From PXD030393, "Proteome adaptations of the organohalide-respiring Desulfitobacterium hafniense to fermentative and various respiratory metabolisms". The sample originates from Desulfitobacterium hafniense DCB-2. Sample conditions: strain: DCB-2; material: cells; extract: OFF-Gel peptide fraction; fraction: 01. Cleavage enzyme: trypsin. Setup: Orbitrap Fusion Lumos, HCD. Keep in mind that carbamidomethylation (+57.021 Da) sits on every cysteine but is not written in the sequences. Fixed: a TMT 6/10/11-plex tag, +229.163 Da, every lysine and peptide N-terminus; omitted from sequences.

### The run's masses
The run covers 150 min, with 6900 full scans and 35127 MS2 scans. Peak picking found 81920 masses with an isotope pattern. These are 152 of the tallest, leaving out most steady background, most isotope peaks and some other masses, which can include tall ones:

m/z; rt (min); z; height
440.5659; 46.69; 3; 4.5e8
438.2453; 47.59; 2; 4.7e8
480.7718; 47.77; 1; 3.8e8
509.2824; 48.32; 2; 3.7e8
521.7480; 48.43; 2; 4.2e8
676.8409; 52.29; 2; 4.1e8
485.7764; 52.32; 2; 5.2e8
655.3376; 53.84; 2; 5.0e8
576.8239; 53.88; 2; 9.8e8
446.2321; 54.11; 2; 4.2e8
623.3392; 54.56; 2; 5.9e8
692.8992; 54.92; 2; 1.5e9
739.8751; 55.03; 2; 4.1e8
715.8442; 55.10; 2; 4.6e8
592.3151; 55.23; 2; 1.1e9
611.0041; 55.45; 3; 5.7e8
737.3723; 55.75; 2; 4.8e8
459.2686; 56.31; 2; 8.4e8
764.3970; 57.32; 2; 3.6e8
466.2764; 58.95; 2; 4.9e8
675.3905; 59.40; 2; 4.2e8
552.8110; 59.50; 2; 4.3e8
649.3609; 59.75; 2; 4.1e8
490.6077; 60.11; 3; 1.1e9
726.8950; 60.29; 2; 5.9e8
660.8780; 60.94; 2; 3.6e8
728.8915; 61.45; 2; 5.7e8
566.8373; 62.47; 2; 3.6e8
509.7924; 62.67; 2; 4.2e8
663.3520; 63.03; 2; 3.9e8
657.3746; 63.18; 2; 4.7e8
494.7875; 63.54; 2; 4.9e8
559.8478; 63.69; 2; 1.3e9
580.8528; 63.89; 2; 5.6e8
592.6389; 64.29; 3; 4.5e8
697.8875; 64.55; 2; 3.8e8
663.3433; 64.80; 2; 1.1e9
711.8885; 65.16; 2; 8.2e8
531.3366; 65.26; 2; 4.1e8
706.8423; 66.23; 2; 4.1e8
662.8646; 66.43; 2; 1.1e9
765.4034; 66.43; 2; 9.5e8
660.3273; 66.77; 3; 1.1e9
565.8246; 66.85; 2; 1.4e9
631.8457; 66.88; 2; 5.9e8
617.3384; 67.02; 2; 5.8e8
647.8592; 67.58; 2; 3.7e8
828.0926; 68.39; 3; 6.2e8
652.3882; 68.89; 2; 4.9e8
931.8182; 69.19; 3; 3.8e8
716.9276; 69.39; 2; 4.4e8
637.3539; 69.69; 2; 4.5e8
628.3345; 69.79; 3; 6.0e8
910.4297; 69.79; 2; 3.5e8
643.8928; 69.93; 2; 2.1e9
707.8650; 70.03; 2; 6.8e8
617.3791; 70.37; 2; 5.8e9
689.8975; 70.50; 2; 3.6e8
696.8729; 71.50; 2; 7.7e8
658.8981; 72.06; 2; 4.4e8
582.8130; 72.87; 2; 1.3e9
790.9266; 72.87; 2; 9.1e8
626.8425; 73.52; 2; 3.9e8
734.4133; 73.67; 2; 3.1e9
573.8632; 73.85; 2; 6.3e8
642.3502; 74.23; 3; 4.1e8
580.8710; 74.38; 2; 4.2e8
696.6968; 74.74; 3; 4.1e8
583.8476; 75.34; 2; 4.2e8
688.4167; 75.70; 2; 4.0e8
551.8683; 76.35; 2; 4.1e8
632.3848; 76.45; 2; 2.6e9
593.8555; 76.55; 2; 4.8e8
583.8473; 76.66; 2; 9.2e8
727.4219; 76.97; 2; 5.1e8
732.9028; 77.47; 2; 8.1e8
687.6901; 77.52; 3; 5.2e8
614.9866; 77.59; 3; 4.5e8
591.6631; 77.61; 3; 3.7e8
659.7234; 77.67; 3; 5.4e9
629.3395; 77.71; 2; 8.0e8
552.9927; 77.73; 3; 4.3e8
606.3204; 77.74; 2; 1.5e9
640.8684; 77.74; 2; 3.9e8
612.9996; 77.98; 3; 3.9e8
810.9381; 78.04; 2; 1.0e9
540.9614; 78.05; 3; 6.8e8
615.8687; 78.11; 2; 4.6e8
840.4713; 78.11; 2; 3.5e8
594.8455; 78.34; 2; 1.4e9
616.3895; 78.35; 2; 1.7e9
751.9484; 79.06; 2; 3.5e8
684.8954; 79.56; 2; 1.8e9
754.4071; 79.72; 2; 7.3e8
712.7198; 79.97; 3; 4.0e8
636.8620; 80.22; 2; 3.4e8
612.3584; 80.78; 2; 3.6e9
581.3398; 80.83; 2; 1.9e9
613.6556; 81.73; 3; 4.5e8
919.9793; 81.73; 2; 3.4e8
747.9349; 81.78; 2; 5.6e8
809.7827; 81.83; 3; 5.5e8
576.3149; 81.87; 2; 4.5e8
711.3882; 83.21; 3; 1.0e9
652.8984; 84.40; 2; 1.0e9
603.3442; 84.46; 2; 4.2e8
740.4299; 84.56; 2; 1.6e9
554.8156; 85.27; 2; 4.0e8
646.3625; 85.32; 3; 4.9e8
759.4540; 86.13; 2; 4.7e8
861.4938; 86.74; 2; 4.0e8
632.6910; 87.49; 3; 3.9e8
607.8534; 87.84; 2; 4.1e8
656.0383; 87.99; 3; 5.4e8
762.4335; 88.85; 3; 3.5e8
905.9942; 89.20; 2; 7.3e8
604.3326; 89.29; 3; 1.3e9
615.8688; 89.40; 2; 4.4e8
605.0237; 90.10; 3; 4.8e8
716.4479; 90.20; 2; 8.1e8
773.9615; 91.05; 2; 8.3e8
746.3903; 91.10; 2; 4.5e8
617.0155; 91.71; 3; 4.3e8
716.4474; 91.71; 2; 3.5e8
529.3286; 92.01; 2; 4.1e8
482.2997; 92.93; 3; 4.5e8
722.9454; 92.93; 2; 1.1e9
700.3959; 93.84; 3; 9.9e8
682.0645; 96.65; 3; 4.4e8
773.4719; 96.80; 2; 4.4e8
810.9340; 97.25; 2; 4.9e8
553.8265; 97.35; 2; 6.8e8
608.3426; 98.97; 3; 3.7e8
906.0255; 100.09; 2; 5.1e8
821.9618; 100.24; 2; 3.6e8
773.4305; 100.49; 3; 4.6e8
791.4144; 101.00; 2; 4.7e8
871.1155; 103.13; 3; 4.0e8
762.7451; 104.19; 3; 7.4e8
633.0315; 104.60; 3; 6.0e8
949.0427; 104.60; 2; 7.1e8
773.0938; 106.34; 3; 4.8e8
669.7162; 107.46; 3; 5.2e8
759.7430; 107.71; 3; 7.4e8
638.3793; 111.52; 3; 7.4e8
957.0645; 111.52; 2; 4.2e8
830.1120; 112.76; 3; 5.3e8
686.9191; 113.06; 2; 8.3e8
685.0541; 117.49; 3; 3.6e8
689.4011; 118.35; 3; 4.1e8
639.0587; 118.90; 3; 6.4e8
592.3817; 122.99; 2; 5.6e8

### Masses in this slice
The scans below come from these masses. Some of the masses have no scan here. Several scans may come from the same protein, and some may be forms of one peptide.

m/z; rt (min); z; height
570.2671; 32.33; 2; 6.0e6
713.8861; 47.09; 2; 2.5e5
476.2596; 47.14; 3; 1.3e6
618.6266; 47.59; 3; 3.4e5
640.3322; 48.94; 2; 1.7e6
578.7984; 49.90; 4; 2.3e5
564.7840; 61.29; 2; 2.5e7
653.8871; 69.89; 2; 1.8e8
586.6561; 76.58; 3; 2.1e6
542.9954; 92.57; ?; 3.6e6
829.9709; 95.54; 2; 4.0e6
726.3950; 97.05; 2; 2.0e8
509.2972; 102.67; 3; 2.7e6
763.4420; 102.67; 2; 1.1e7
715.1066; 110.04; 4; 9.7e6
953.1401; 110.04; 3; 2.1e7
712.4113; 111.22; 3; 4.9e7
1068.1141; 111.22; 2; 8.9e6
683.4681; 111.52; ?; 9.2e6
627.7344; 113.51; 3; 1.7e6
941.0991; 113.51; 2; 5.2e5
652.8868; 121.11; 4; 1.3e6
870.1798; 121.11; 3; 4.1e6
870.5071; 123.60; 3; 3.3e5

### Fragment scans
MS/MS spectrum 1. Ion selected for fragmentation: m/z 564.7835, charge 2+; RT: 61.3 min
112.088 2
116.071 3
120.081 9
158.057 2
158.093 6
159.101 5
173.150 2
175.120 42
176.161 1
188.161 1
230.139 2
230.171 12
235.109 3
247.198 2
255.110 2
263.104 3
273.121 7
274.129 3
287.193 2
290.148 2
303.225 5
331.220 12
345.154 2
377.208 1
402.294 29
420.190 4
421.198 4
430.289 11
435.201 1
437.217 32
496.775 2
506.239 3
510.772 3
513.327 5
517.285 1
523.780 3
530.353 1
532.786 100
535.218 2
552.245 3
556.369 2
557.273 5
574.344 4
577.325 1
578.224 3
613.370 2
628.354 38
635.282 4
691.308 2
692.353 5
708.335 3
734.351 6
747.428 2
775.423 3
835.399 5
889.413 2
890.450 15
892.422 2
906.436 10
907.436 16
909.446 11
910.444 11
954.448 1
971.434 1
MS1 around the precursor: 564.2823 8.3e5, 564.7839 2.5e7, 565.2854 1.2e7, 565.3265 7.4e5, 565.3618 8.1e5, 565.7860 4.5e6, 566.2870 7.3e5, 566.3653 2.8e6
Call: TVM(ox)DFDR (prob. 99%)
Source protein: Oxidoreductase FAD/NAD(P)-binding domain protein (Dhaf_3502, B8FQ59)
Peak assignments: y(1) 175.120; y(2) 290.148; y(3) 437.217; y(4) 552.245; b(1) 331.220; b(2) 430.289; b(3) 577.325; b(4) 692.353; b(6) 954.448; y(1)-NH3 158.093; y(2)-NH3 273.121; y(3)-NH3 420.190; y(4)-NH3 535.218; y(5)-CH4SO 635.282; y(6)-CH4SO 734.351; b(3)-CH4SO 513.327; b(4)-CH4SO 628.354; b(5)-CH4SO 775.423; b(6)-CH4SO 890.450; a(1) 303.225; a(2) 402.294; p-CH4SO(2+) 532.786; imm. R-NH3 112.088; imm. F 120.081; intact tag 230.171

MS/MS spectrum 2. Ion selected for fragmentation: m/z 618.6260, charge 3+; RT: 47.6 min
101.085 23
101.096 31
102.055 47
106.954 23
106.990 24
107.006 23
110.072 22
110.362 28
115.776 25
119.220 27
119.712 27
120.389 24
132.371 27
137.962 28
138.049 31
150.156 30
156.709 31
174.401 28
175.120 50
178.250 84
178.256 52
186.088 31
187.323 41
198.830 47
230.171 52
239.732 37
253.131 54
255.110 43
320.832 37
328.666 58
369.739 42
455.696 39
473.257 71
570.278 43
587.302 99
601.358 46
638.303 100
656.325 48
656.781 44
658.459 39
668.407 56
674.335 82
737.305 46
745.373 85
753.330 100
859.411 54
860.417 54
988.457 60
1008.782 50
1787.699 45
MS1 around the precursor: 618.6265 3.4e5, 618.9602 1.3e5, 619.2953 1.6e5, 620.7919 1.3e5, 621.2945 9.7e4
Call: NENSANEIDNDRPH (prob. 99%)
Source protein: Sialate O-acetylesterase domain-containing protein (Dhaf_1596, B8FPC0)
Peak assignments: y(2) 253.131; y(5) 638.303; y(6) 753.330; b(2) 473.257; b(3) 587.302; b(4) 674.335; b(5) 745.373; b(6) 859.411; b(7) 988.457; b(3)-NH3 570.278; b(4)-H2O 656.325; imm. E 102.055; imm. H 110.072; intact tag 230.171; b(6)+i 860.417

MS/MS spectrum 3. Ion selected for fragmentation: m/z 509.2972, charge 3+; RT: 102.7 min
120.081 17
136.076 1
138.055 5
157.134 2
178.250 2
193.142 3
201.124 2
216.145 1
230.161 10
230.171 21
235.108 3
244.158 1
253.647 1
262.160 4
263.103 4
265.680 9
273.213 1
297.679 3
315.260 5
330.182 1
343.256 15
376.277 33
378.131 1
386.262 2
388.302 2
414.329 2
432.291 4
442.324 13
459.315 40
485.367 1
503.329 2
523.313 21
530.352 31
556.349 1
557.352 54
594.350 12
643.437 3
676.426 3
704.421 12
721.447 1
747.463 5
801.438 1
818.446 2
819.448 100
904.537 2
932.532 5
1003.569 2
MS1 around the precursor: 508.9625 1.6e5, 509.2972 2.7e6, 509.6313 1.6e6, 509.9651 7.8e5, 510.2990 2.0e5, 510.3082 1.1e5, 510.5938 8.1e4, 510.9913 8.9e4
Call: LVDFDLAM(ox)K (prob. 99%)
Source protein: Oxidoreductase FAD/NAD(P)-binding domain protein (Dhaf_3502, B8FQ59)
Peak assignments: y(1) 376.277; y(2) 523.313; y(2)(2+) 262.160; y(3) 594.350; y(3)(2+) 297.679; b(1) 343.256; b(2) 442.324; b(3) 557.352; b(4) 704.421; b(5) 819.448; b(6) 932.532; b(7) 1003.569; y(2)-CH4SO 459.315; y(2)-CH4SO(2+) 230.161; y(2)-NH3(2+) 253.647; y(3)-CH4SO 530.352; y(3)-CH4SO(2+) 265.680; y(4)-CH4SO 643.437; b(5)-H2O 801.438; a(1) 315.260; a(2) 414.329; a(4) 676.426; a(6) 904.537; internal-DF-CO 235.108; internal-DF 263.103; internal-DFD 378.131; imm. F 120.081; intact tag 230.171

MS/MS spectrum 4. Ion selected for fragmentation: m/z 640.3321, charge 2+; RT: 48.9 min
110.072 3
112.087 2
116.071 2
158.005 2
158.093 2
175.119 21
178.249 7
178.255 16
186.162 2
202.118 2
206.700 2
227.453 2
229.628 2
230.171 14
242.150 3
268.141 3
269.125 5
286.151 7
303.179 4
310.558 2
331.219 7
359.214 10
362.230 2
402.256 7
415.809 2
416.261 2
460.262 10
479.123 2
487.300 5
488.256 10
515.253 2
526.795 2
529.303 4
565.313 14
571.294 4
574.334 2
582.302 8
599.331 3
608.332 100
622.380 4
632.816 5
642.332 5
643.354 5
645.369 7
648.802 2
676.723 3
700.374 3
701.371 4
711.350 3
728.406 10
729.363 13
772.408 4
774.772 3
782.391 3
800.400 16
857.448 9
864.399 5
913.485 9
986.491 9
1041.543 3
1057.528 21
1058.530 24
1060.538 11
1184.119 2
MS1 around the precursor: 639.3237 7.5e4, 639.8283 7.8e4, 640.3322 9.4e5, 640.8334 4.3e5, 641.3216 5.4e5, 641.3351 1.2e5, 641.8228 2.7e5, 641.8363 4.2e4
Call: EEM(ox)ASAIQR (prob. 99%)
Source protein: DUF2164 domain-containing protein (Dhaf_0278, B8G0S7)
Peak assignments: y(1) 175.119; y(2) 303.179; y(3) 416.261; y(4) 487.300; y(5) 574.334; y(6) 645.369; b(1) 359.214; b(2) 488.256; b(6) 864.399; y(1)-NH3 158.093; y(2)-NH3 286.151; y(7)-CH4SO 728.406; y(8)-CH4SO 857.448; b(3)-CH4SO 571.294; b(4)-CH4SO 642.332; b(5)-CH4SO 729.363; b(6)-CH4SO 800.400; b(7)-CH4SO 913.485; b(8)-CH4SO 1041.543; a(1) 331.219; a(2) 460.262; p-CH4SO(2+) 608.332; imm. R-NH3 112.087; intact tag 230.171

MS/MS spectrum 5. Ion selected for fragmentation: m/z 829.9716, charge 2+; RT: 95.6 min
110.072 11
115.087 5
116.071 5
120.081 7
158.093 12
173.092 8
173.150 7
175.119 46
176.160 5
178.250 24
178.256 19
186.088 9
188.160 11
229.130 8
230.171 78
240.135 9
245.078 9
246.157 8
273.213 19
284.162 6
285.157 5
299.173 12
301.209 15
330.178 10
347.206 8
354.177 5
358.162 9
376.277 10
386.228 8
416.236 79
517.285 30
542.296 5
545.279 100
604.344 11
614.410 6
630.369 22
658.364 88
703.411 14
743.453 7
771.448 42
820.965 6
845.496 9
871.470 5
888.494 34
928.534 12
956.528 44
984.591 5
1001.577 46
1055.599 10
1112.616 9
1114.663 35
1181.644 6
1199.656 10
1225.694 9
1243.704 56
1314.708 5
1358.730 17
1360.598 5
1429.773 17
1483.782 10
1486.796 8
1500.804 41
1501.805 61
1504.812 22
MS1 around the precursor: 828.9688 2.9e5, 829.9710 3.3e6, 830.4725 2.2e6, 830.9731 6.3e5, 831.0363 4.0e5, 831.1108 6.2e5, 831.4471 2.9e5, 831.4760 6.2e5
Call: ADEIIGQVGSLTAR (prob. 99%)
Source protein: Uncharacterized protein (Dhaf_3489, B8FQ46)
Peak assignments: y(1) 175.119; y(2) 246.157; y(3) 347.206; y(6) 604.344; y(7) 703.411; y(9) 888.494; y(10) 1001.577; y(11) 1114.663; y(12) 1243.704; y(13) 1358.730; b(1) 301.209; b(2) 416.236; b(3) 545.279; b(4) 658.364; b(5) 771.448; b(7) 956.528; b(8) 1055.599; b(9) 1112.616; b(10) 1199.656; y(1)-NH3 158.093; y(2)-NH3 229.130; y(3)-NH3 330.178; y(9)-NH3 871.470; y(12)-H2O 1225.694; b(10)-H2O 1181.644; a(1) 273.213; a(3) 517.285; a(4) 630.369; a(5) 743.453; a(7) 928.534; p-H2O(2+) 820.965; internal-TA 173.092; internal-GQ 186.088; internal-DE 245.078; internal-GQV 285.157; internal-IGQ 299.173; internal-DEI 358.162; intact tag 230.171

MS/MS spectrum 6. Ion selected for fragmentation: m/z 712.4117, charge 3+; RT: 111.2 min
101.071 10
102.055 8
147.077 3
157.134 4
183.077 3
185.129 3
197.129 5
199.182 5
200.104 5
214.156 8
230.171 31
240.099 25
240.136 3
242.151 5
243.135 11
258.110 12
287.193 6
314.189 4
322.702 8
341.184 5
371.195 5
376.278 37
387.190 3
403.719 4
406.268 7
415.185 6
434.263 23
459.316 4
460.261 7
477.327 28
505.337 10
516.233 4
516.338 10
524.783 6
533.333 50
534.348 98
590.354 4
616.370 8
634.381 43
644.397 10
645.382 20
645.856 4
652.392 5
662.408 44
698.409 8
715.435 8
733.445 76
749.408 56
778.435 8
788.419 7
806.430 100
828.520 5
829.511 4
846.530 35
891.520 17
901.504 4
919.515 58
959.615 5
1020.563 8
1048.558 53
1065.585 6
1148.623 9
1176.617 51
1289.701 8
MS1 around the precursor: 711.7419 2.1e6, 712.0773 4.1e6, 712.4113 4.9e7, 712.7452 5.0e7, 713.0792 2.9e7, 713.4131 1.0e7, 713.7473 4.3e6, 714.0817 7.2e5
Call: GFVTN(deam)GLEQIIAQGTK (prob. 99%)
Source protein: Oxidoreductase FAD/NAD(P)-binding domain protein (Dhaf_3502, B8FQ59)
Peak assignments: y(1) 376.278; y(2) 477.327; y(3) 534.348; y(4) 662.408; y(5) 733.445; y(6) 846.530; y(7) 959.615; b(1) 287.193; b(2) 434.263; b(3) 533.333; b(4) 634.381; b(5) 749.408; b(6) 806.430; b(7) 919.515; b(8) 1048.558; b(9) 1176.617; b(10) 1289.701; y(2)-H2O 459.316; y(3)-H2O 516.338; y(4)-H2O 644.397; y(4)-NH3 645.382; y(4)-H2O(2+) 322.702; y(5)-H2O 715.435; y(6)-H2O 828.520; y(6)-NH3 829.511; b(4)-H2O 616.370; b(6)-H2O 788.419; b(7)-H2O 901.504; a(2) 406.268; a(3) 505.337; a(6) 778.435; a(7) 891.520; a(8) 1020.563; a(9) 1148.623; internal-IA-CO 157.134; internal-IA 185.129; internal-AQ 200.104; internal-QI-CO 214.156; internal-EQ-H2O 240.099; internal-QI 242.151; internal-LE 243.135; internal-EQ 258.110; internal-LEQ 371.195; internal-TN(deam)GL 387.190; internal-N(deam)GLE 415.185; imm. Q 101.071; imm. E 102.055; intact tag 230.171

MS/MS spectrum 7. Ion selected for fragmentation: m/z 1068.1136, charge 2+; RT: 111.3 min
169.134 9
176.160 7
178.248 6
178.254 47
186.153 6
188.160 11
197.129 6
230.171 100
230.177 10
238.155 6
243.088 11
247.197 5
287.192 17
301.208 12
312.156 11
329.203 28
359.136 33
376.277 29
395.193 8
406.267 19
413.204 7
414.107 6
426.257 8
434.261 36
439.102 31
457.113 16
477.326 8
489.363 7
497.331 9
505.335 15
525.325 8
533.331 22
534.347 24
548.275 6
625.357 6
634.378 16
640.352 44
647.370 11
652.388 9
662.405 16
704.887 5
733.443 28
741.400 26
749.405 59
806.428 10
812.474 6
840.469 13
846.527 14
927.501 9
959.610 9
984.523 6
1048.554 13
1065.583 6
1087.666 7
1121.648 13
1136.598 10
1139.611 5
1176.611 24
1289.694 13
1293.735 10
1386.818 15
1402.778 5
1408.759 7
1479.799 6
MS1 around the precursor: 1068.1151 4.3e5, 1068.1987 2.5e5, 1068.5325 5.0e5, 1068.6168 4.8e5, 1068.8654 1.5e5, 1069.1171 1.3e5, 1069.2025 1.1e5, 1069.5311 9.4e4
The same neutral mass as scan 6, at another charge and at about the same time. The peaks in common include that scan's b(10), y(1), y(2), y(3), y(4), y(5), y(6) and y(7).
Call: GFVTN(deam)GLEQIIAQGTK (prob. 99%)
Source protein: Oxidoreductase FAD/NAD(P)-binding domain protein (Dhaf_3502, B8FQ59)
Peak assignments: y(1) 376.277; y(2) 477.326; y(3) 534.347; y(4) 662.405; y(5) 733.443; y(6) 846.527; y(7) 959.610; y(8) 1087.666; y(11) 1386.818; b(1) 287.192; b(2) 434.261; b(3) 533.331; b(4) 634.378; b(5) 749.405; b(6) 806.428; b(8) 1048.554; b(9) 1176.611; b(10) 1289.694; b(11) 1402.778; a(2) 406.267; a(3) 505.335; intact tag 230.171

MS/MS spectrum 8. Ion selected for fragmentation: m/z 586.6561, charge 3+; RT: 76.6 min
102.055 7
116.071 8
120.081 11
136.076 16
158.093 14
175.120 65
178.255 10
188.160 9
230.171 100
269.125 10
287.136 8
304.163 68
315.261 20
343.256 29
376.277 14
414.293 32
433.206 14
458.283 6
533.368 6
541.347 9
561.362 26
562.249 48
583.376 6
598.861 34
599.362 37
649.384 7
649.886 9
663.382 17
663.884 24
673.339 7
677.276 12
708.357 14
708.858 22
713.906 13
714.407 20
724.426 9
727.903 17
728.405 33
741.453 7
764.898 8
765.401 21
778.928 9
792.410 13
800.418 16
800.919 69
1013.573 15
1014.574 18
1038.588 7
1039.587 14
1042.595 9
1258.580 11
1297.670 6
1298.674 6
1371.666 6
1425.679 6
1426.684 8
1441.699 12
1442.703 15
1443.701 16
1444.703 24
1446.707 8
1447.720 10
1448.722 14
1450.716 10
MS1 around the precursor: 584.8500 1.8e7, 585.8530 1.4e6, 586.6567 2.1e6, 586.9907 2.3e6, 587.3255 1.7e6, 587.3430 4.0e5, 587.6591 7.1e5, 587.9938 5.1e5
Call: LAFYKDEEER (prob. 99%)
Source protein: Oxidoreductase FAD/NAD(P)-binding domain protein (Dhaf_3502, B8FQ59)
Peak assignments: y(1) 175.120; y(2) 304.163; y(3) 433.206; y(4) 562.249; y(5) 677.276; y(9)(2+) 708.357; b(1) 343.256; b(2) 414.293; b(3) 561.362; b(4) 724.426; b(5)(2+) 541.347; b(6)(2+) 598.861; b(7)(2+) 663.382; b(8)(2+) 727.903; y(1)-NH3 158.093; y(2)-NH3 287.136; a(1) 315.261; a(3) 533.368; internal-YKDE 765.401; imm. E 102.055; imm. F 120.081; imm. Y 136.076; intact tag 230.171; b(6)(2+)+i 599.362; b(7)(2+)+i 663.884; y(9)(2+)+i 708.858

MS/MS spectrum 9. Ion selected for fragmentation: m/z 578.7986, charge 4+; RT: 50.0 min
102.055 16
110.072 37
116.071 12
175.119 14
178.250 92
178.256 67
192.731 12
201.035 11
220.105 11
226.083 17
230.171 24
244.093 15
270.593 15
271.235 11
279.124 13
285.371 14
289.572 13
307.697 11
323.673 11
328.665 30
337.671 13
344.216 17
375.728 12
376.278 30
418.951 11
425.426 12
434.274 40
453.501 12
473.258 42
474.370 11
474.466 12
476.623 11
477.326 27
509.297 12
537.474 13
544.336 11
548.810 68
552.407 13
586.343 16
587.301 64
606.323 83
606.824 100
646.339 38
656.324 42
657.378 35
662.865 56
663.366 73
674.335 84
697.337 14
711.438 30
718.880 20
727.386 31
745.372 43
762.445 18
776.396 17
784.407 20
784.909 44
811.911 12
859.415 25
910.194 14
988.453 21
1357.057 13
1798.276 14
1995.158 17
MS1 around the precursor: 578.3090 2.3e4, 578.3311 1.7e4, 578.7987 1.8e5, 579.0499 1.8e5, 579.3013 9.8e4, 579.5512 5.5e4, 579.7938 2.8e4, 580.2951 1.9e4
Compared with scan 2, the neutral mass is about 458.31 Da heavier. Shared peaks include scan 2's b(2), b(3), b(4), b(5), b(6) and b(7). Moved by the same mass: scan 2's y(2) to 711.438 (y(4) here).
Call: NENSANEIDNDRPHTK (prob. 99%)
Source protein: Sialate O-acetylesterase domain-containing protein (Dhaf_1596, B8FPC0)
Peak assignments: y(1) 376.278; y(2) 477.326; y(3)(2+) 307.697; y(4) 711.438; y(5)(2+) 434.274; y(7)(2+) 548.810; y(8)(2+) 606.323; y(9)(2+) 662.865; y(10)(2+) 727.386; y(11)(2+) 784.407; b(1) 344.216; b(2) 473.258; b(3) 587.301; b(4) 674.335; b(5) 745.372; b(6) 859.415; b(7) 988.453; y(10)-NH3(2+) 718.880; b(4)-H2O 656.324; a(4) 646.339; internal-EN-H2O 226.083; internal-EN 244.093; imm. E 102.055; imm. H 110.072; intact tag 230.171; y(8)(2+)+i 606.824; y(9)(2+)+i 663.366

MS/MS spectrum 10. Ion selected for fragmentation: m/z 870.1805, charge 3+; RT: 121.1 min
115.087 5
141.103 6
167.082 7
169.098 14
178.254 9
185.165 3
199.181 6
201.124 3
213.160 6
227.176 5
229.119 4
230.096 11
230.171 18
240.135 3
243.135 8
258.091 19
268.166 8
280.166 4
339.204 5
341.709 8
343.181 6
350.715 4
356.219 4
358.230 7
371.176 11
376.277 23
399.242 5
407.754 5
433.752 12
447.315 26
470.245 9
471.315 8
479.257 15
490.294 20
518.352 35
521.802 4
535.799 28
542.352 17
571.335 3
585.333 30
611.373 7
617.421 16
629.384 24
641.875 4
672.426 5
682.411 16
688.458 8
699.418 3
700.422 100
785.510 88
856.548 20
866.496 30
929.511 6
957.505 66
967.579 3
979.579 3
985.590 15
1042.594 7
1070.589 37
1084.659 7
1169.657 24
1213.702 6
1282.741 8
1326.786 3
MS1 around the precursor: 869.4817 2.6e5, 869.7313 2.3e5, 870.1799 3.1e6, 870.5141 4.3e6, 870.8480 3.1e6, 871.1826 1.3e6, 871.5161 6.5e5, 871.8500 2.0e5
Call: QLASAPCIVLLEVEAPAVAAK (prob. 99%)
Source protein: Oxidoreductase FAD/NAD(P)-binding domain protein (Dhaf_3502, B8FQ59)
Peak assignments: y(1) 376.277; y(2) 447.315; y(3) 518.352; y(4) 617.421; y(5) 688.458; y(6) 785.510; y(7) 856.548; y(8) 985.590; y(9) 1084.659; y(10) 1213.702; y(11) 1326.786; b(1) 358.230; b(2) 471.315; b(3) 542.352; b(4) 629.384; b(5) 700.422; b(7) 957.505; b(8) 1070.589; b(9) 1169.657; b(10) 1282.741; y(8)-H2O 967.579; b(4)-H2O 611.373; b(5)-H2O 682.411; a(5) 672.426; a(7) 929.511; a(8) 1042.594; internal-AP-CO 141.103; internal-AP 169.098; internal-IV-CO 185.165; internal-LL-CO 199.181; internal-EV-CO 201.124; internal-IV 213.160; internal-LL 227.176; internal-EV 229.119; internal-PC-CO 230.096; internal-APA 240.135; internal-LE 243.135; internal-PC 258.091; internal-PAV 268.166; internal-APAV 339.204; internal-LLE 356.219; internal-PCI 371.176; internal-PCIV 470.245; intact tag 230.171

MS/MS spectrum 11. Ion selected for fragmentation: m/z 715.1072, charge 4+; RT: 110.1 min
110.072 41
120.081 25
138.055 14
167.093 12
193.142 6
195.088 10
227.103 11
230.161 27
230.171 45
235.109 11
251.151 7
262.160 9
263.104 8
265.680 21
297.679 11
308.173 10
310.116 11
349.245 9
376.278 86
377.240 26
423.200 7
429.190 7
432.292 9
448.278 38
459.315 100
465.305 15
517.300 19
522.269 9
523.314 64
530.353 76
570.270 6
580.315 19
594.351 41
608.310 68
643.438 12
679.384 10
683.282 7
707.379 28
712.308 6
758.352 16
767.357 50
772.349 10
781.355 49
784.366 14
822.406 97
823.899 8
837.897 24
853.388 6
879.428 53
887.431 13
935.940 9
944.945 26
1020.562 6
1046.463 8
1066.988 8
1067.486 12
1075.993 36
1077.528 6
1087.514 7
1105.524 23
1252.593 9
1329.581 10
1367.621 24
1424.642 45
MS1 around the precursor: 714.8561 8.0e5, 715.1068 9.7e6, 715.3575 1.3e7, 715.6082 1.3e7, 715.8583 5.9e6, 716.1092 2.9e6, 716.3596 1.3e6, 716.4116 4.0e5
Compared with scan 3, the neutral mass is about 1331.53 Da heavier. Recurring here: that scan's y(1), y(2), y(2)(2+), y(3) and y(3)(2+).
Call: FACVDGPEFDGHLVDFDLAM(ox)K (prob. 99%)
Source protein: Oxidoreductase FAD/NAD(P)-binding domain protein (Dhaf_3502, B8FQ59)
Peak assignments: y(1) 376.278; y(2) 523.314; y(2)(2+) 262.160; y(3) 594.351; y(3)(2+) 297.679; b(1) 377.240; b(2) 448.278; b(3) 608.310; b(4) 707.379; b(5) 822.406; b(6) 879.428; b(8) 1105.524; b(9) 1252.593; b(10) 1367.621; b(11) 1424.642; b(12)(2+) 781.355; b(13)(2+) 837.897; b(14)(2+) 887.431; b(15)(2+) 944.945; b(17)(2+) 1075.993; y(2)-CH4SO 459.315; y(2)-CH4SO(2+) 230.161; y(3)-CH4SO 530.353; y(3)-CH4SO(2+) 265.680; y(4)-CH4SO 643.438; y(7)-CH4SO 1020.562; b(8)-H2O 1087.514; b(12)-H2O(2+) 772.349; b(15)-H2O(2+) 935.940; b(17)-H2O(2+) 1066.988; a(1) 349.245; a(3) 580.315; a(4) 679.384; a(8) 1077.528; internal-GH-CO 167.093; internal-GH 195.088; internal-PE 227.103; internal-FD-CO 235.109; internal-HL 251.151; internal-FD 263.104; internal-GHL 308.173; internal-DGH 310.116; internal-DGHL 423.200; internal-PEFDGH 683.282; imm. H 110.072; imm. F 120.081; intact tag 230.171; b(17)-H2O(2+)+i 1067.486

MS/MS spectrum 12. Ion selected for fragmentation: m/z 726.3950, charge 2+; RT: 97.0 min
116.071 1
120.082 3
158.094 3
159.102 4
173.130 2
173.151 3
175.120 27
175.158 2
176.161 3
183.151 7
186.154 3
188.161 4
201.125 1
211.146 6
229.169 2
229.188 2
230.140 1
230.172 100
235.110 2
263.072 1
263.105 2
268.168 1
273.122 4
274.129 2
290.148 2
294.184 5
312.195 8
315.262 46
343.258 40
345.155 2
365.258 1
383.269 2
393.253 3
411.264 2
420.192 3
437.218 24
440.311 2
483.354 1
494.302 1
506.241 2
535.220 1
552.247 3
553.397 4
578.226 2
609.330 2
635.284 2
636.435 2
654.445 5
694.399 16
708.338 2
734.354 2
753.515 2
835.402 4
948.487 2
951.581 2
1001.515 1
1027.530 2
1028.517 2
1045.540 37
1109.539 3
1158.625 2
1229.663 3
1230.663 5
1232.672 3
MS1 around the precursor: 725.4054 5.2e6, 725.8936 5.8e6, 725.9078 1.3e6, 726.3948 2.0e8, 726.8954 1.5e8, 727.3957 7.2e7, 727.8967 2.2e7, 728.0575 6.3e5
Compared with scan 1, the neutral mass is about 323.22 Da heavier. Shared peaks include that scan's y(1), y(2), y(3) and y(4). Shifted by that mass: scan 1's b(1) to 654.445 (b(4) here), b(2) to 753.515 (b(5) here).
Call: IPLTVM(ox)DFDR (prob. 99%)
Source protein: Oxidoreductase FAD/NAD(P)-binding domain protein (Dhaf_3502, B8FQ59)
Peak assignments: y(1) 175.120; y(2) 290.148; y(3) 437.218; y(4) 552.247; y(9) 1109.539; b(1) 343.258; b(2) 440.311; b(3) 553.397; b(4) 654.445; b(5) 753.515; y(1)-NH3 158.094; y(2)-NH3 273.122; y(3)-NH3 420.192; y(4)-NH3 535.220; y(5)-CH4SO 635.284; y(6)-CH4SO 734.354; y(7)-CH4SO 835.402; y(8)-CH4SO 948.487; y(9)-CH4SO 1045.540; b(4)-H2O 636.435; b(7)-CH4SO 951.581; a(1) 315.262; p-CH4SO(2+) 694.399; internal-PLT-H2O 294.184; internal-PLT 312.195; internal-PLTV 411.264; imm. F 120.082; intact tag 230.172

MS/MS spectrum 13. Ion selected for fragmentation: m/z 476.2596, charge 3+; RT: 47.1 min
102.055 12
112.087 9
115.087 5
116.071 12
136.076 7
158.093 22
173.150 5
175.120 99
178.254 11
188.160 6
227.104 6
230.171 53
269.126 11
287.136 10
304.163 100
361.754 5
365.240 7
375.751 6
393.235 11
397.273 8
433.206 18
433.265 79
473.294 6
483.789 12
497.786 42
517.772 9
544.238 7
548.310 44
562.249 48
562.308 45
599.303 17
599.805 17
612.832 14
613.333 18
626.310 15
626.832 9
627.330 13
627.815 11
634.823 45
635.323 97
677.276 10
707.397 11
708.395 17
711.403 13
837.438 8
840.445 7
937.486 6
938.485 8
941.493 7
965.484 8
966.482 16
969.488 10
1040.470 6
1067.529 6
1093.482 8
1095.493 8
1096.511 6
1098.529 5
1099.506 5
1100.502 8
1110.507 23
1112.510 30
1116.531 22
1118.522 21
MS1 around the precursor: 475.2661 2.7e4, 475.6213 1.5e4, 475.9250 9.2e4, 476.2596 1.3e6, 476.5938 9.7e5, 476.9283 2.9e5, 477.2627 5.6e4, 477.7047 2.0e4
Against scan 8, this peptide measures about 331.19 Da lighter. Shared peaks include that scan's y(1), y(2), y(3), y(4) and y(5). Shifted by that mass, divided by the ion's charge: scan 8's b(4) to 393.235 (b(1) here), b(5)(2+) to 375.751 (b(2)(2+) here), b(6)(2+) to 433.265 (b(3)(2+) here), b(7)(2+) to 497.786 (b(4)(2+) here), b(8)(2+) to 562.308 (b(5)(2+) here).
Call: YKDEEER (prob. 99%)
Source protein: Oxidoreductase FAD/NAD(P)-binding domain protein (Dhaf_3502, B8FQ59)
Peak assignments: y(1) 175.120; y(2) 304.163; y(3) 433.206; y(4) 562.249; y(5) 677.276; y(6)(2+) 517.772; b(1) 393.235; b(2)(2+) 375.751; b(3)(2+) 433.265; b(4)(2+) 497.786; b(5)(2+) 562.308; b(6)(2+) 626.832; y(1)-NH3 158.093; y(2)-NH3 287.136; y(4)-H2O 544.238; a(1) 365.240; internal-KD 473.294; imm. E 102.055; imm. R-NH3 112.087; imm. Y 136.076; intact tag 230.171; b(6)(2+)+i 627.330

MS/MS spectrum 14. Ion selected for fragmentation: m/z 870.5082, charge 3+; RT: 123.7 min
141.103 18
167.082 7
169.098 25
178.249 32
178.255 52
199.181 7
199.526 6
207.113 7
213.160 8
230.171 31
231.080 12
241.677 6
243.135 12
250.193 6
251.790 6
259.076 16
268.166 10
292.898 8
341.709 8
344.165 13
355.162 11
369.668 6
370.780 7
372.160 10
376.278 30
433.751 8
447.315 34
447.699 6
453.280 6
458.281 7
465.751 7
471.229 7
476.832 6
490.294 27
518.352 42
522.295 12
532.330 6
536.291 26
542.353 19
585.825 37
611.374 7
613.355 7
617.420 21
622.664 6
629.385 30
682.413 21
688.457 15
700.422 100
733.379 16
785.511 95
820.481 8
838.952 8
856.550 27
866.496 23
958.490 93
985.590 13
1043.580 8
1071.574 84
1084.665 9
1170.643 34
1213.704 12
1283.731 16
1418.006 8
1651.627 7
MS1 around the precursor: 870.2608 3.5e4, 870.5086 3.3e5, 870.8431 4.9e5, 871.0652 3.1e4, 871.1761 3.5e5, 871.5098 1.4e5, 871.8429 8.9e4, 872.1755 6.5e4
Call: none found

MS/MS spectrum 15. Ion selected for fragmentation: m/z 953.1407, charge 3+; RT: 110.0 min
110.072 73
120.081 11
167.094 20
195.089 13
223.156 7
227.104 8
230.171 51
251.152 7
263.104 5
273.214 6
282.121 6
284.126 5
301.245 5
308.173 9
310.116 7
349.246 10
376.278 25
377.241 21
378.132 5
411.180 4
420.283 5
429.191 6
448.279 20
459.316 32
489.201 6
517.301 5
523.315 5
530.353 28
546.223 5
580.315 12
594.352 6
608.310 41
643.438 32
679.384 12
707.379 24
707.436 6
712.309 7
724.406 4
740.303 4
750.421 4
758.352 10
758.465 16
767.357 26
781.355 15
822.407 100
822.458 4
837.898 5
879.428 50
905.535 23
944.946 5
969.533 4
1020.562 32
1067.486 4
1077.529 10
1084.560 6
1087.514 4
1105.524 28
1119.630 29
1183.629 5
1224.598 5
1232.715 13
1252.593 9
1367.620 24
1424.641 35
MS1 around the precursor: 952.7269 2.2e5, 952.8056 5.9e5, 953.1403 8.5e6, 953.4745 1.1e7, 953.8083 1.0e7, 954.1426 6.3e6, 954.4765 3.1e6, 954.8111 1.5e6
Same neutral mass as scan 11, at another charge and at about the same time. The peaks in common include that scan's b(10), b(11), b(12)(2+), b(13)(2+), b(15)(2+), y(1), y(2) and y(3).
Call: FACVDGPEFDGHLVDFDLAM(ox)K (prob. 99%)
Source protein: Oxidoreductase FAD/NAD(P)-binding domain protein (Dhaf_3502, B8FQ59)
Peak assignments: y(1) 376.278; y(2) 523.315; y(3) 594.352; y(4) 707.436; y(5) 822.458; y(6) 969.533; y(7) 1084.560; y(8) 1183.629; b(1) 377.241; b(2) 448.279; b(3) 608.310; b(4) 707.379; b(5) 822.407; b(6) 879.428; b(8) 1105.524; b(9) 1252.593; b(10) 1367.620; b(11) 1424.641; b(12)(2+) 781.355; b(13)(2+) 837.898; b(15)(2+) 944.946; y(2)-CH4SO 459.316; y(3)-CH4SO 530.353; y(4)-CH4SO 643.438; y(5)-CH4SO 758.465; y(6)-CH4SO 905.535; y(7)-CH4SO 1020.562; y(8)-CH4SO 1119.630; y(9)-CH4SO 1232.715; b(8)-H2O 1087.514; a(1) 349.246; a(2) 420.283; a(3) 580.315; a(4) 679.384; a(8) 1077.529; a(9) 1224.598; internal-GH-CO 167.094; internal-GH 195.089; internal-HL-CO 223.156; internal-PE 227.104; internal-HL 251.152; internal-FD 263.104; internal-GPE 284.126; internal-GHL 308.173; internal-DGH 310.116; internal-DFD 378.132; internal-PEFD 489.201; internal-PEFDG 546.223; imm. H 110.072; imm. F 120.081; intact tag 230.171

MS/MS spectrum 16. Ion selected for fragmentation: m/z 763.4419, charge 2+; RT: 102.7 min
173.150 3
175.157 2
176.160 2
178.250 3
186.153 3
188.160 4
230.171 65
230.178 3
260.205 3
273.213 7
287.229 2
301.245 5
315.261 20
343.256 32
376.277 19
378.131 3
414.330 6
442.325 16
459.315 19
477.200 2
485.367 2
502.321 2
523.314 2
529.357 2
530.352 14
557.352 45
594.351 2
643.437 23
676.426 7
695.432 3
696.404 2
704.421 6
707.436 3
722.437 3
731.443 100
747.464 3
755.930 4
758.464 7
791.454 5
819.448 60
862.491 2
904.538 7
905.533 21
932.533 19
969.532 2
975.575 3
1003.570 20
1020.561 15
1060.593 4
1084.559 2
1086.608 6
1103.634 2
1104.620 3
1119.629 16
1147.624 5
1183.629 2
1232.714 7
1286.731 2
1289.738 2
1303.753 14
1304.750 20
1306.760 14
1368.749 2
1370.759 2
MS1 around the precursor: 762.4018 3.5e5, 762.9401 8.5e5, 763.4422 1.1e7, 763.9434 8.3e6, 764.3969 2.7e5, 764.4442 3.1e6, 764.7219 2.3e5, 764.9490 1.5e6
The same neutral mass as scan 3, at another charge and at about the same time. Recurring here: scan 3's b(3), b(4), b(5), b(6), b(7), y(1), y(2) and y(3).
Call: LVDFDLAM(ox)K (prob. 99%)
Source protein: Oxidoreductase FAD/NAD(P)-binding domain protein (Dhaf_3502, B8FQ59)
Peak assignments: y(1) 376.277; y(2) 523.314; y(3) 594.351; y(4) 707.436; y(6) 969.532; y(7) 1084.559; y(8) 1183.629; b(1) 343.256; b(2) 442.325; b(3) 557.352; b(4) 704.421; b(5) 819.448; b(6) 932.533; b(7) 1003.570; y(2)-CH4SO 459.315; y(3)-CH4SO 530.352; y(4)-CH4SO 643.437; y(5)-CH4SO 758.464; y(6)-CH4SO 905.533; y(7)-CH4SO 1020.561; y(8)-CH4SO 1119.629; b(8)-CH4SO 1086.608; a(1) 315.261; a(2) 414.330; a(3) 529.357; a(4) 676.426; a(5) 791.454; a(6) 904.538; a(7) 975.575; p-CH4SO(2+) 731.443; internal-DFD 378.131; internal-VDFD 477.200; intact tag 230.171

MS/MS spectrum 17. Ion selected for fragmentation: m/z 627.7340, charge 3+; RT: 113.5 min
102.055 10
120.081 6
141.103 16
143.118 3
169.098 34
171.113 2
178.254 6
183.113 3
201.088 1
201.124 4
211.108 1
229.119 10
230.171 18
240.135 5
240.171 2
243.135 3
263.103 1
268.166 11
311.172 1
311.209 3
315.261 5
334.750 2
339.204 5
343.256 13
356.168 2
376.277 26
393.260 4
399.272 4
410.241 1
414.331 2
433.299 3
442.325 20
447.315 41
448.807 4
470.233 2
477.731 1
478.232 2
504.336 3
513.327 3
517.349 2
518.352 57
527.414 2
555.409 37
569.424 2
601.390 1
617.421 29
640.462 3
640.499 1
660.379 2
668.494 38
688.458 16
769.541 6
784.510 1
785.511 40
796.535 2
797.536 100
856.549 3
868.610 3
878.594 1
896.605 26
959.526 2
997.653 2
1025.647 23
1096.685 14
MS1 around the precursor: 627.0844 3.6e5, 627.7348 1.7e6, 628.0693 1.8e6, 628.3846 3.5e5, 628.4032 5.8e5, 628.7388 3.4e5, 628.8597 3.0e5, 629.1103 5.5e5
Against scan 10, the neutral mass is about 727.34 Da lighter. Shared peaks include scan 10's y(1), y(2), y(3), y(4), y(5), y(6) and y(7). Moved by the same mass: that scan's b(8) to 343.256 (b(1) here), b(9) to 442.325 (b(2) here), b(10) to 555.409 (b(3) here).
Call: IVLLEVEAPAVAAK (prob. 99%)
Source protein: Oxidoreductase FAD/NAD(P)-binding domain protein (Dhaf_3502, B8FQ59)
Peak assignments: y(1) 376.277; y(2) 447.315; y(3) 518.352; y(4) 617.421; y(5) 688.458; y(6) 785.511; y(6)(2+) 393.260; y(7) 856.549; b(1) 343.256; b(2) 442.325; b(3) 555.409; b(4) 668.494; b(5) 797.536; b(6) 896.605; b(7) 1025.647; b(8) 1096.685; b(6)-H2O 878.594; a(1) 315.261; a(2) 414.331; a(3) 527.414; a(4) 640.499; a(5) 769.541; a(6) 868.610; a(7) 997.653; internal-AP-CO 141.103; internal-AV-CO 143.118; internal-AP 169.098; internal-AV 171.113; internal-EA 201.088; internal-EV-CO 201.124; internal-EV-H2O 211.108; internal-EV 229.119; internal-APA 240.135; internal-LE 243.135; internal-PAV 268.166; internal-APAV 339.204; internal-PAVAA 410.241; imm. E 102.055; intact tag 230.171

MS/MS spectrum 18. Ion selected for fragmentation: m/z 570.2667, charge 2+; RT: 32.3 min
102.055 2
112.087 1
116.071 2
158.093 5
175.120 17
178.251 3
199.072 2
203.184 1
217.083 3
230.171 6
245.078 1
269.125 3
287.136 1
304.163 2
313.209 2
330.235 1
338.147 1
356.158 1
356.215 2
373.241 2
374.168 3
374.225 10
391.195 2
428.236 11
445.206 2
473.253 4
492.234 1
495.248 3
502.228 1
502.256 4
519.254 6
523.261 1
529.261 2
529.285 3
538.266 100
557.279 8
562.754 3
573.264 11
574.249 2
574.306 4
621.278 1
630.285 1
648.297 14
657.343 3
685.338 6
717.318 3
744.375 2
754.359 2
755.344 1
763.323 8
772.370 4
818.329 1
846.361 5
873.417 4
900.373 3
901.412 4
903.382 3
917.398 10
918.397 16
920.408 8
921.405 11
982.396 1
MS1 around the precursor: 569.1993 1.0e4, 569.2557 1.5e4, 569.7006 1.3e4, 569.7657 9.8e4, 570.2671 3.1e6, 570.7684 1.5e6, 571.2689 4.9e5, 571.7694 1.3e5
Call: M(ox)DEQSER (prob. 99%)
Source protein: Oxidoreductase FAD/NAD(P)-binding domain protein (Dhaf_3502, B8FQ59)
Peak assignments: y(1) 175.120; y(2) 304.163; y(3) 391.195; y(4) 519.254; y(5) 648.297; y(6) 763.323; b(2) 492.234; b(3) 621.278; y(1)-NH3 158.093; y(2)-NH3 287.136; y(3)-NH3 374.168; y(4)-NH3 502.228; y(5)-H2O 630.285; b(2)-CH4SO 428.236; b(3)-CH4SO 557.279; b(4)-CH4SO 685.338; b(5)-CH4SO 772.370; b(6)-CH4SO 901.412; p-CH4SO(2+) 538.266; imm. E 102.055; imm. R-NH3 112.087; intact tag 230.171

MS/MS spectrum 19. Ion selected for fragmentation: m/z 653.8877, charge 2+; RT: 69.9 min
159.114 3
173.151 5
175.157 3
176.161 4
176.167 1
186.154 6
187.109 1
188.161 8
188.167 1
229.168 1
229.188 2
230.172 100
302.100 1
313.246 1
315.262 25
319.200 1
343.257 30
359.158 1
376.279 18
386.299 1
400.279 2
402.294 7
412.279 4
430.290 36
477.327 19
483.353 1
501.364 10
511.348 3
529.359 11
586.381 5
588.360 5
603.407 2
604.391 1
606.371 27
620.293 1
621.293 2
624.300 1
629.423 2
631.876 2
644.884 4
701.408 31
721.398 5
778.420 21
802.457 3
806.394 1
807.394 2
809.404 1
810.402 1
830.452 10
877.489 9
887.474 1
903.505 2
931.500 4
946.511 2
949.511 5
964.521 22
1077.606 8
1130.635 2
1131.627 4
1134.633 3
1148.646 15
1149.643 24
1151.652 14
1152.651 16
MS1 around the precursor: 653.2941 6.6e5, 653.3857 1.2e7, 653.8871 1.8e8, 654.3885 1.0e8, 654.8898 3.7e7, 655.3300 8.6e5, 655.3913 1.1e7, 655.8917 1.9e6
Call: LSVGDETK (prob. 99%)
Source protein: Oxidoreductase FAD/NAD(P)-binding domain protein (Dhaf_3502, B8FQ59)
Peak assignments: y(1) 376.279; y(2) 477.327; y(3) 606.371; y(4) 721.398; y(5) 778.420; y(6) 877.489; y(7) 964.521; b(1) 343.257; b(2) 430.290; b(3) 529.359; b(4) 586.381; b(5) 701.408; b(6) 830.452; b(7) 931.500; y(3)-H2O 588.360; y(7)-H2O 946.511; b(2)-H2O 412.279; b(3)-H2O 511.348; a(1) 315.262; a(2) 402.294; a(3) 501.364; a(6) 802.457; a(7) 903.505; p-H2O(2+) 644.884; internal-SV-CO 159.114; internal-SV 187.109; internal-GDE 302.100; internal-SVGD 359.158; intact tag 230.172

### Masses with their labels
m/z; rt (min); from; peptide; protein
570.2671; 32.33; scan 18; M(ox)DEQSER; Oxidoreductase FAD/NAD(P)-binding domain protein (B8FQ59)
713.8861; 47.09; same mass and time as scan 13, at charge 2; YKDEEER; Oxidoreductase FAD/NAD(P)-binding domain protein (B8FQ59)
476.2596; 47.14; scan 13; YKDEEER; Oxidoreductase FAD/NAD(P)-binding domain protein (B8FQ59)
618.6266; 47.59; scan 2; NENSANEIDNDRPH; Sialate O-acetylesterase domain-containing protein (B8FPC0)
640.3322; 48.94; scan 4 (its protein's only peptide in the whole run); EEM(ox)ASAIQR; DUF2164 domain-containing protein (B8G0S7) (rests on one peptide)
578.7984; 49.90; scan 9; NENSANEIDNDRPHTK; Sialate O-acetylesterase domain-containing protein (B8FPC0)
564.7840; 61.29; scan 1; TVM(ox)DFDR; Oxidoreductase FAD/NAD(P)-binding domain protein (B8FQ59)
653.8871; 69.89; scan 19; LSVGDETK; Oxidoreductase FAD/NAD(P)-binding domain protein (B8FQ59)
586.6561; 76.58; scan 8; LAFYKDEEER; Oxidoreductase FAD/NAD(P)-binding domain protein (B8FQ59)
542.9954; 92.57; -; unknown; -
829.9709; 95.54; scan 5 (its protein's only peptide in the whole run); ADEIIGQVGSLTAR; Uncharacterized protein (B8FQ46) (rests on one peptide)
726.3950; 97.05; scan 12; IPLTVM(ox)DFDR; Oxidoreductase FAD/NAD(P)-binding domain protein (B8FQ59)
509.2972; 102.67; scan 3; LVDFDLAM(ox)K; Oxidoreductase FAD/NAD(P)-binding domain protein (B8FQ59)
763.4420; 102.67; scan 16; LVDFDLAM(ox)K; Oxidoreductase FAD/NAD(P)-binding domain protein (B8FQ59)
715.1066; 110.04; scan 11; FACVDGPEFDGHLVDFDLAM(ox)K; Oxidoreductase FAD/NAD(P)-binding domain protein (B8FQ59)
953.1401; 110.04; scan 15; FACVDGPEFDGHLVDFDLAM(ox)K; Oxidoreductase FAD/NAD(P)-binding domain protein (B8FQ59)
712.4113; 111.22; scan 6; GFVTN(deam)GLEQIIAQGTK; Oxidoreductase FAD/NAD(P)-binding domain protein (B8FQ59)
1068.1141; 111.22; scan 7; GFVTN(deam)GLEQIIAQGTK; Oxidoreductase FAD/NAD(P)-binding domain protein (B8FQ59)
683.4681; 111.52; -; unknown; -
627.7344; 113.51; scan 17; IVLLEVEAPAVAAK; Oxidoreductase FAD/NAD(P)-binding domain protein (B8FQ59)
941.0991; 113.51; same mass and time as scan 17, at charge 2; IVLLEVEAPAVAAK; Oxidoreductase FAD/NAD(P)-binding domain protein (B8FQ59)
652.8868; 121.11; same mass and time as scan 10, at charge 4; QLASAPCIVLLEVEAPAVAAK; Oxidoreductase FAD/NAD(P)-binding domain protein (B8FQ59)
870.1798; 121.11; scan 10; QLASAPCIVLLEVEAPAVAAK; Oxidoreductase FAD/NAD(P)-binding domain protein (B8FQ59)
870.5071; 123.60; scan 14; unknown; -

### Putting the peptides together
- Scans 1, 3, 6, 7, 8, 10, 11, 12, 13, 15, 16, 17, 18 and 19: 11 peptides of Oxidoreductase FAD/NAD(P)-binding domain protein (Dhaf_3502, B8FQ59). These scans cover residues 9-29, 40-56, 167-182, 229-257 and 259-268 of its 282 residues.
- Scans 2 and 9: 2 peptides of Sialate O-acetylesterase domain-containing protein (Dhaf_1596, B8FPC0). These scans cover residues 236-251 of its 281 residues.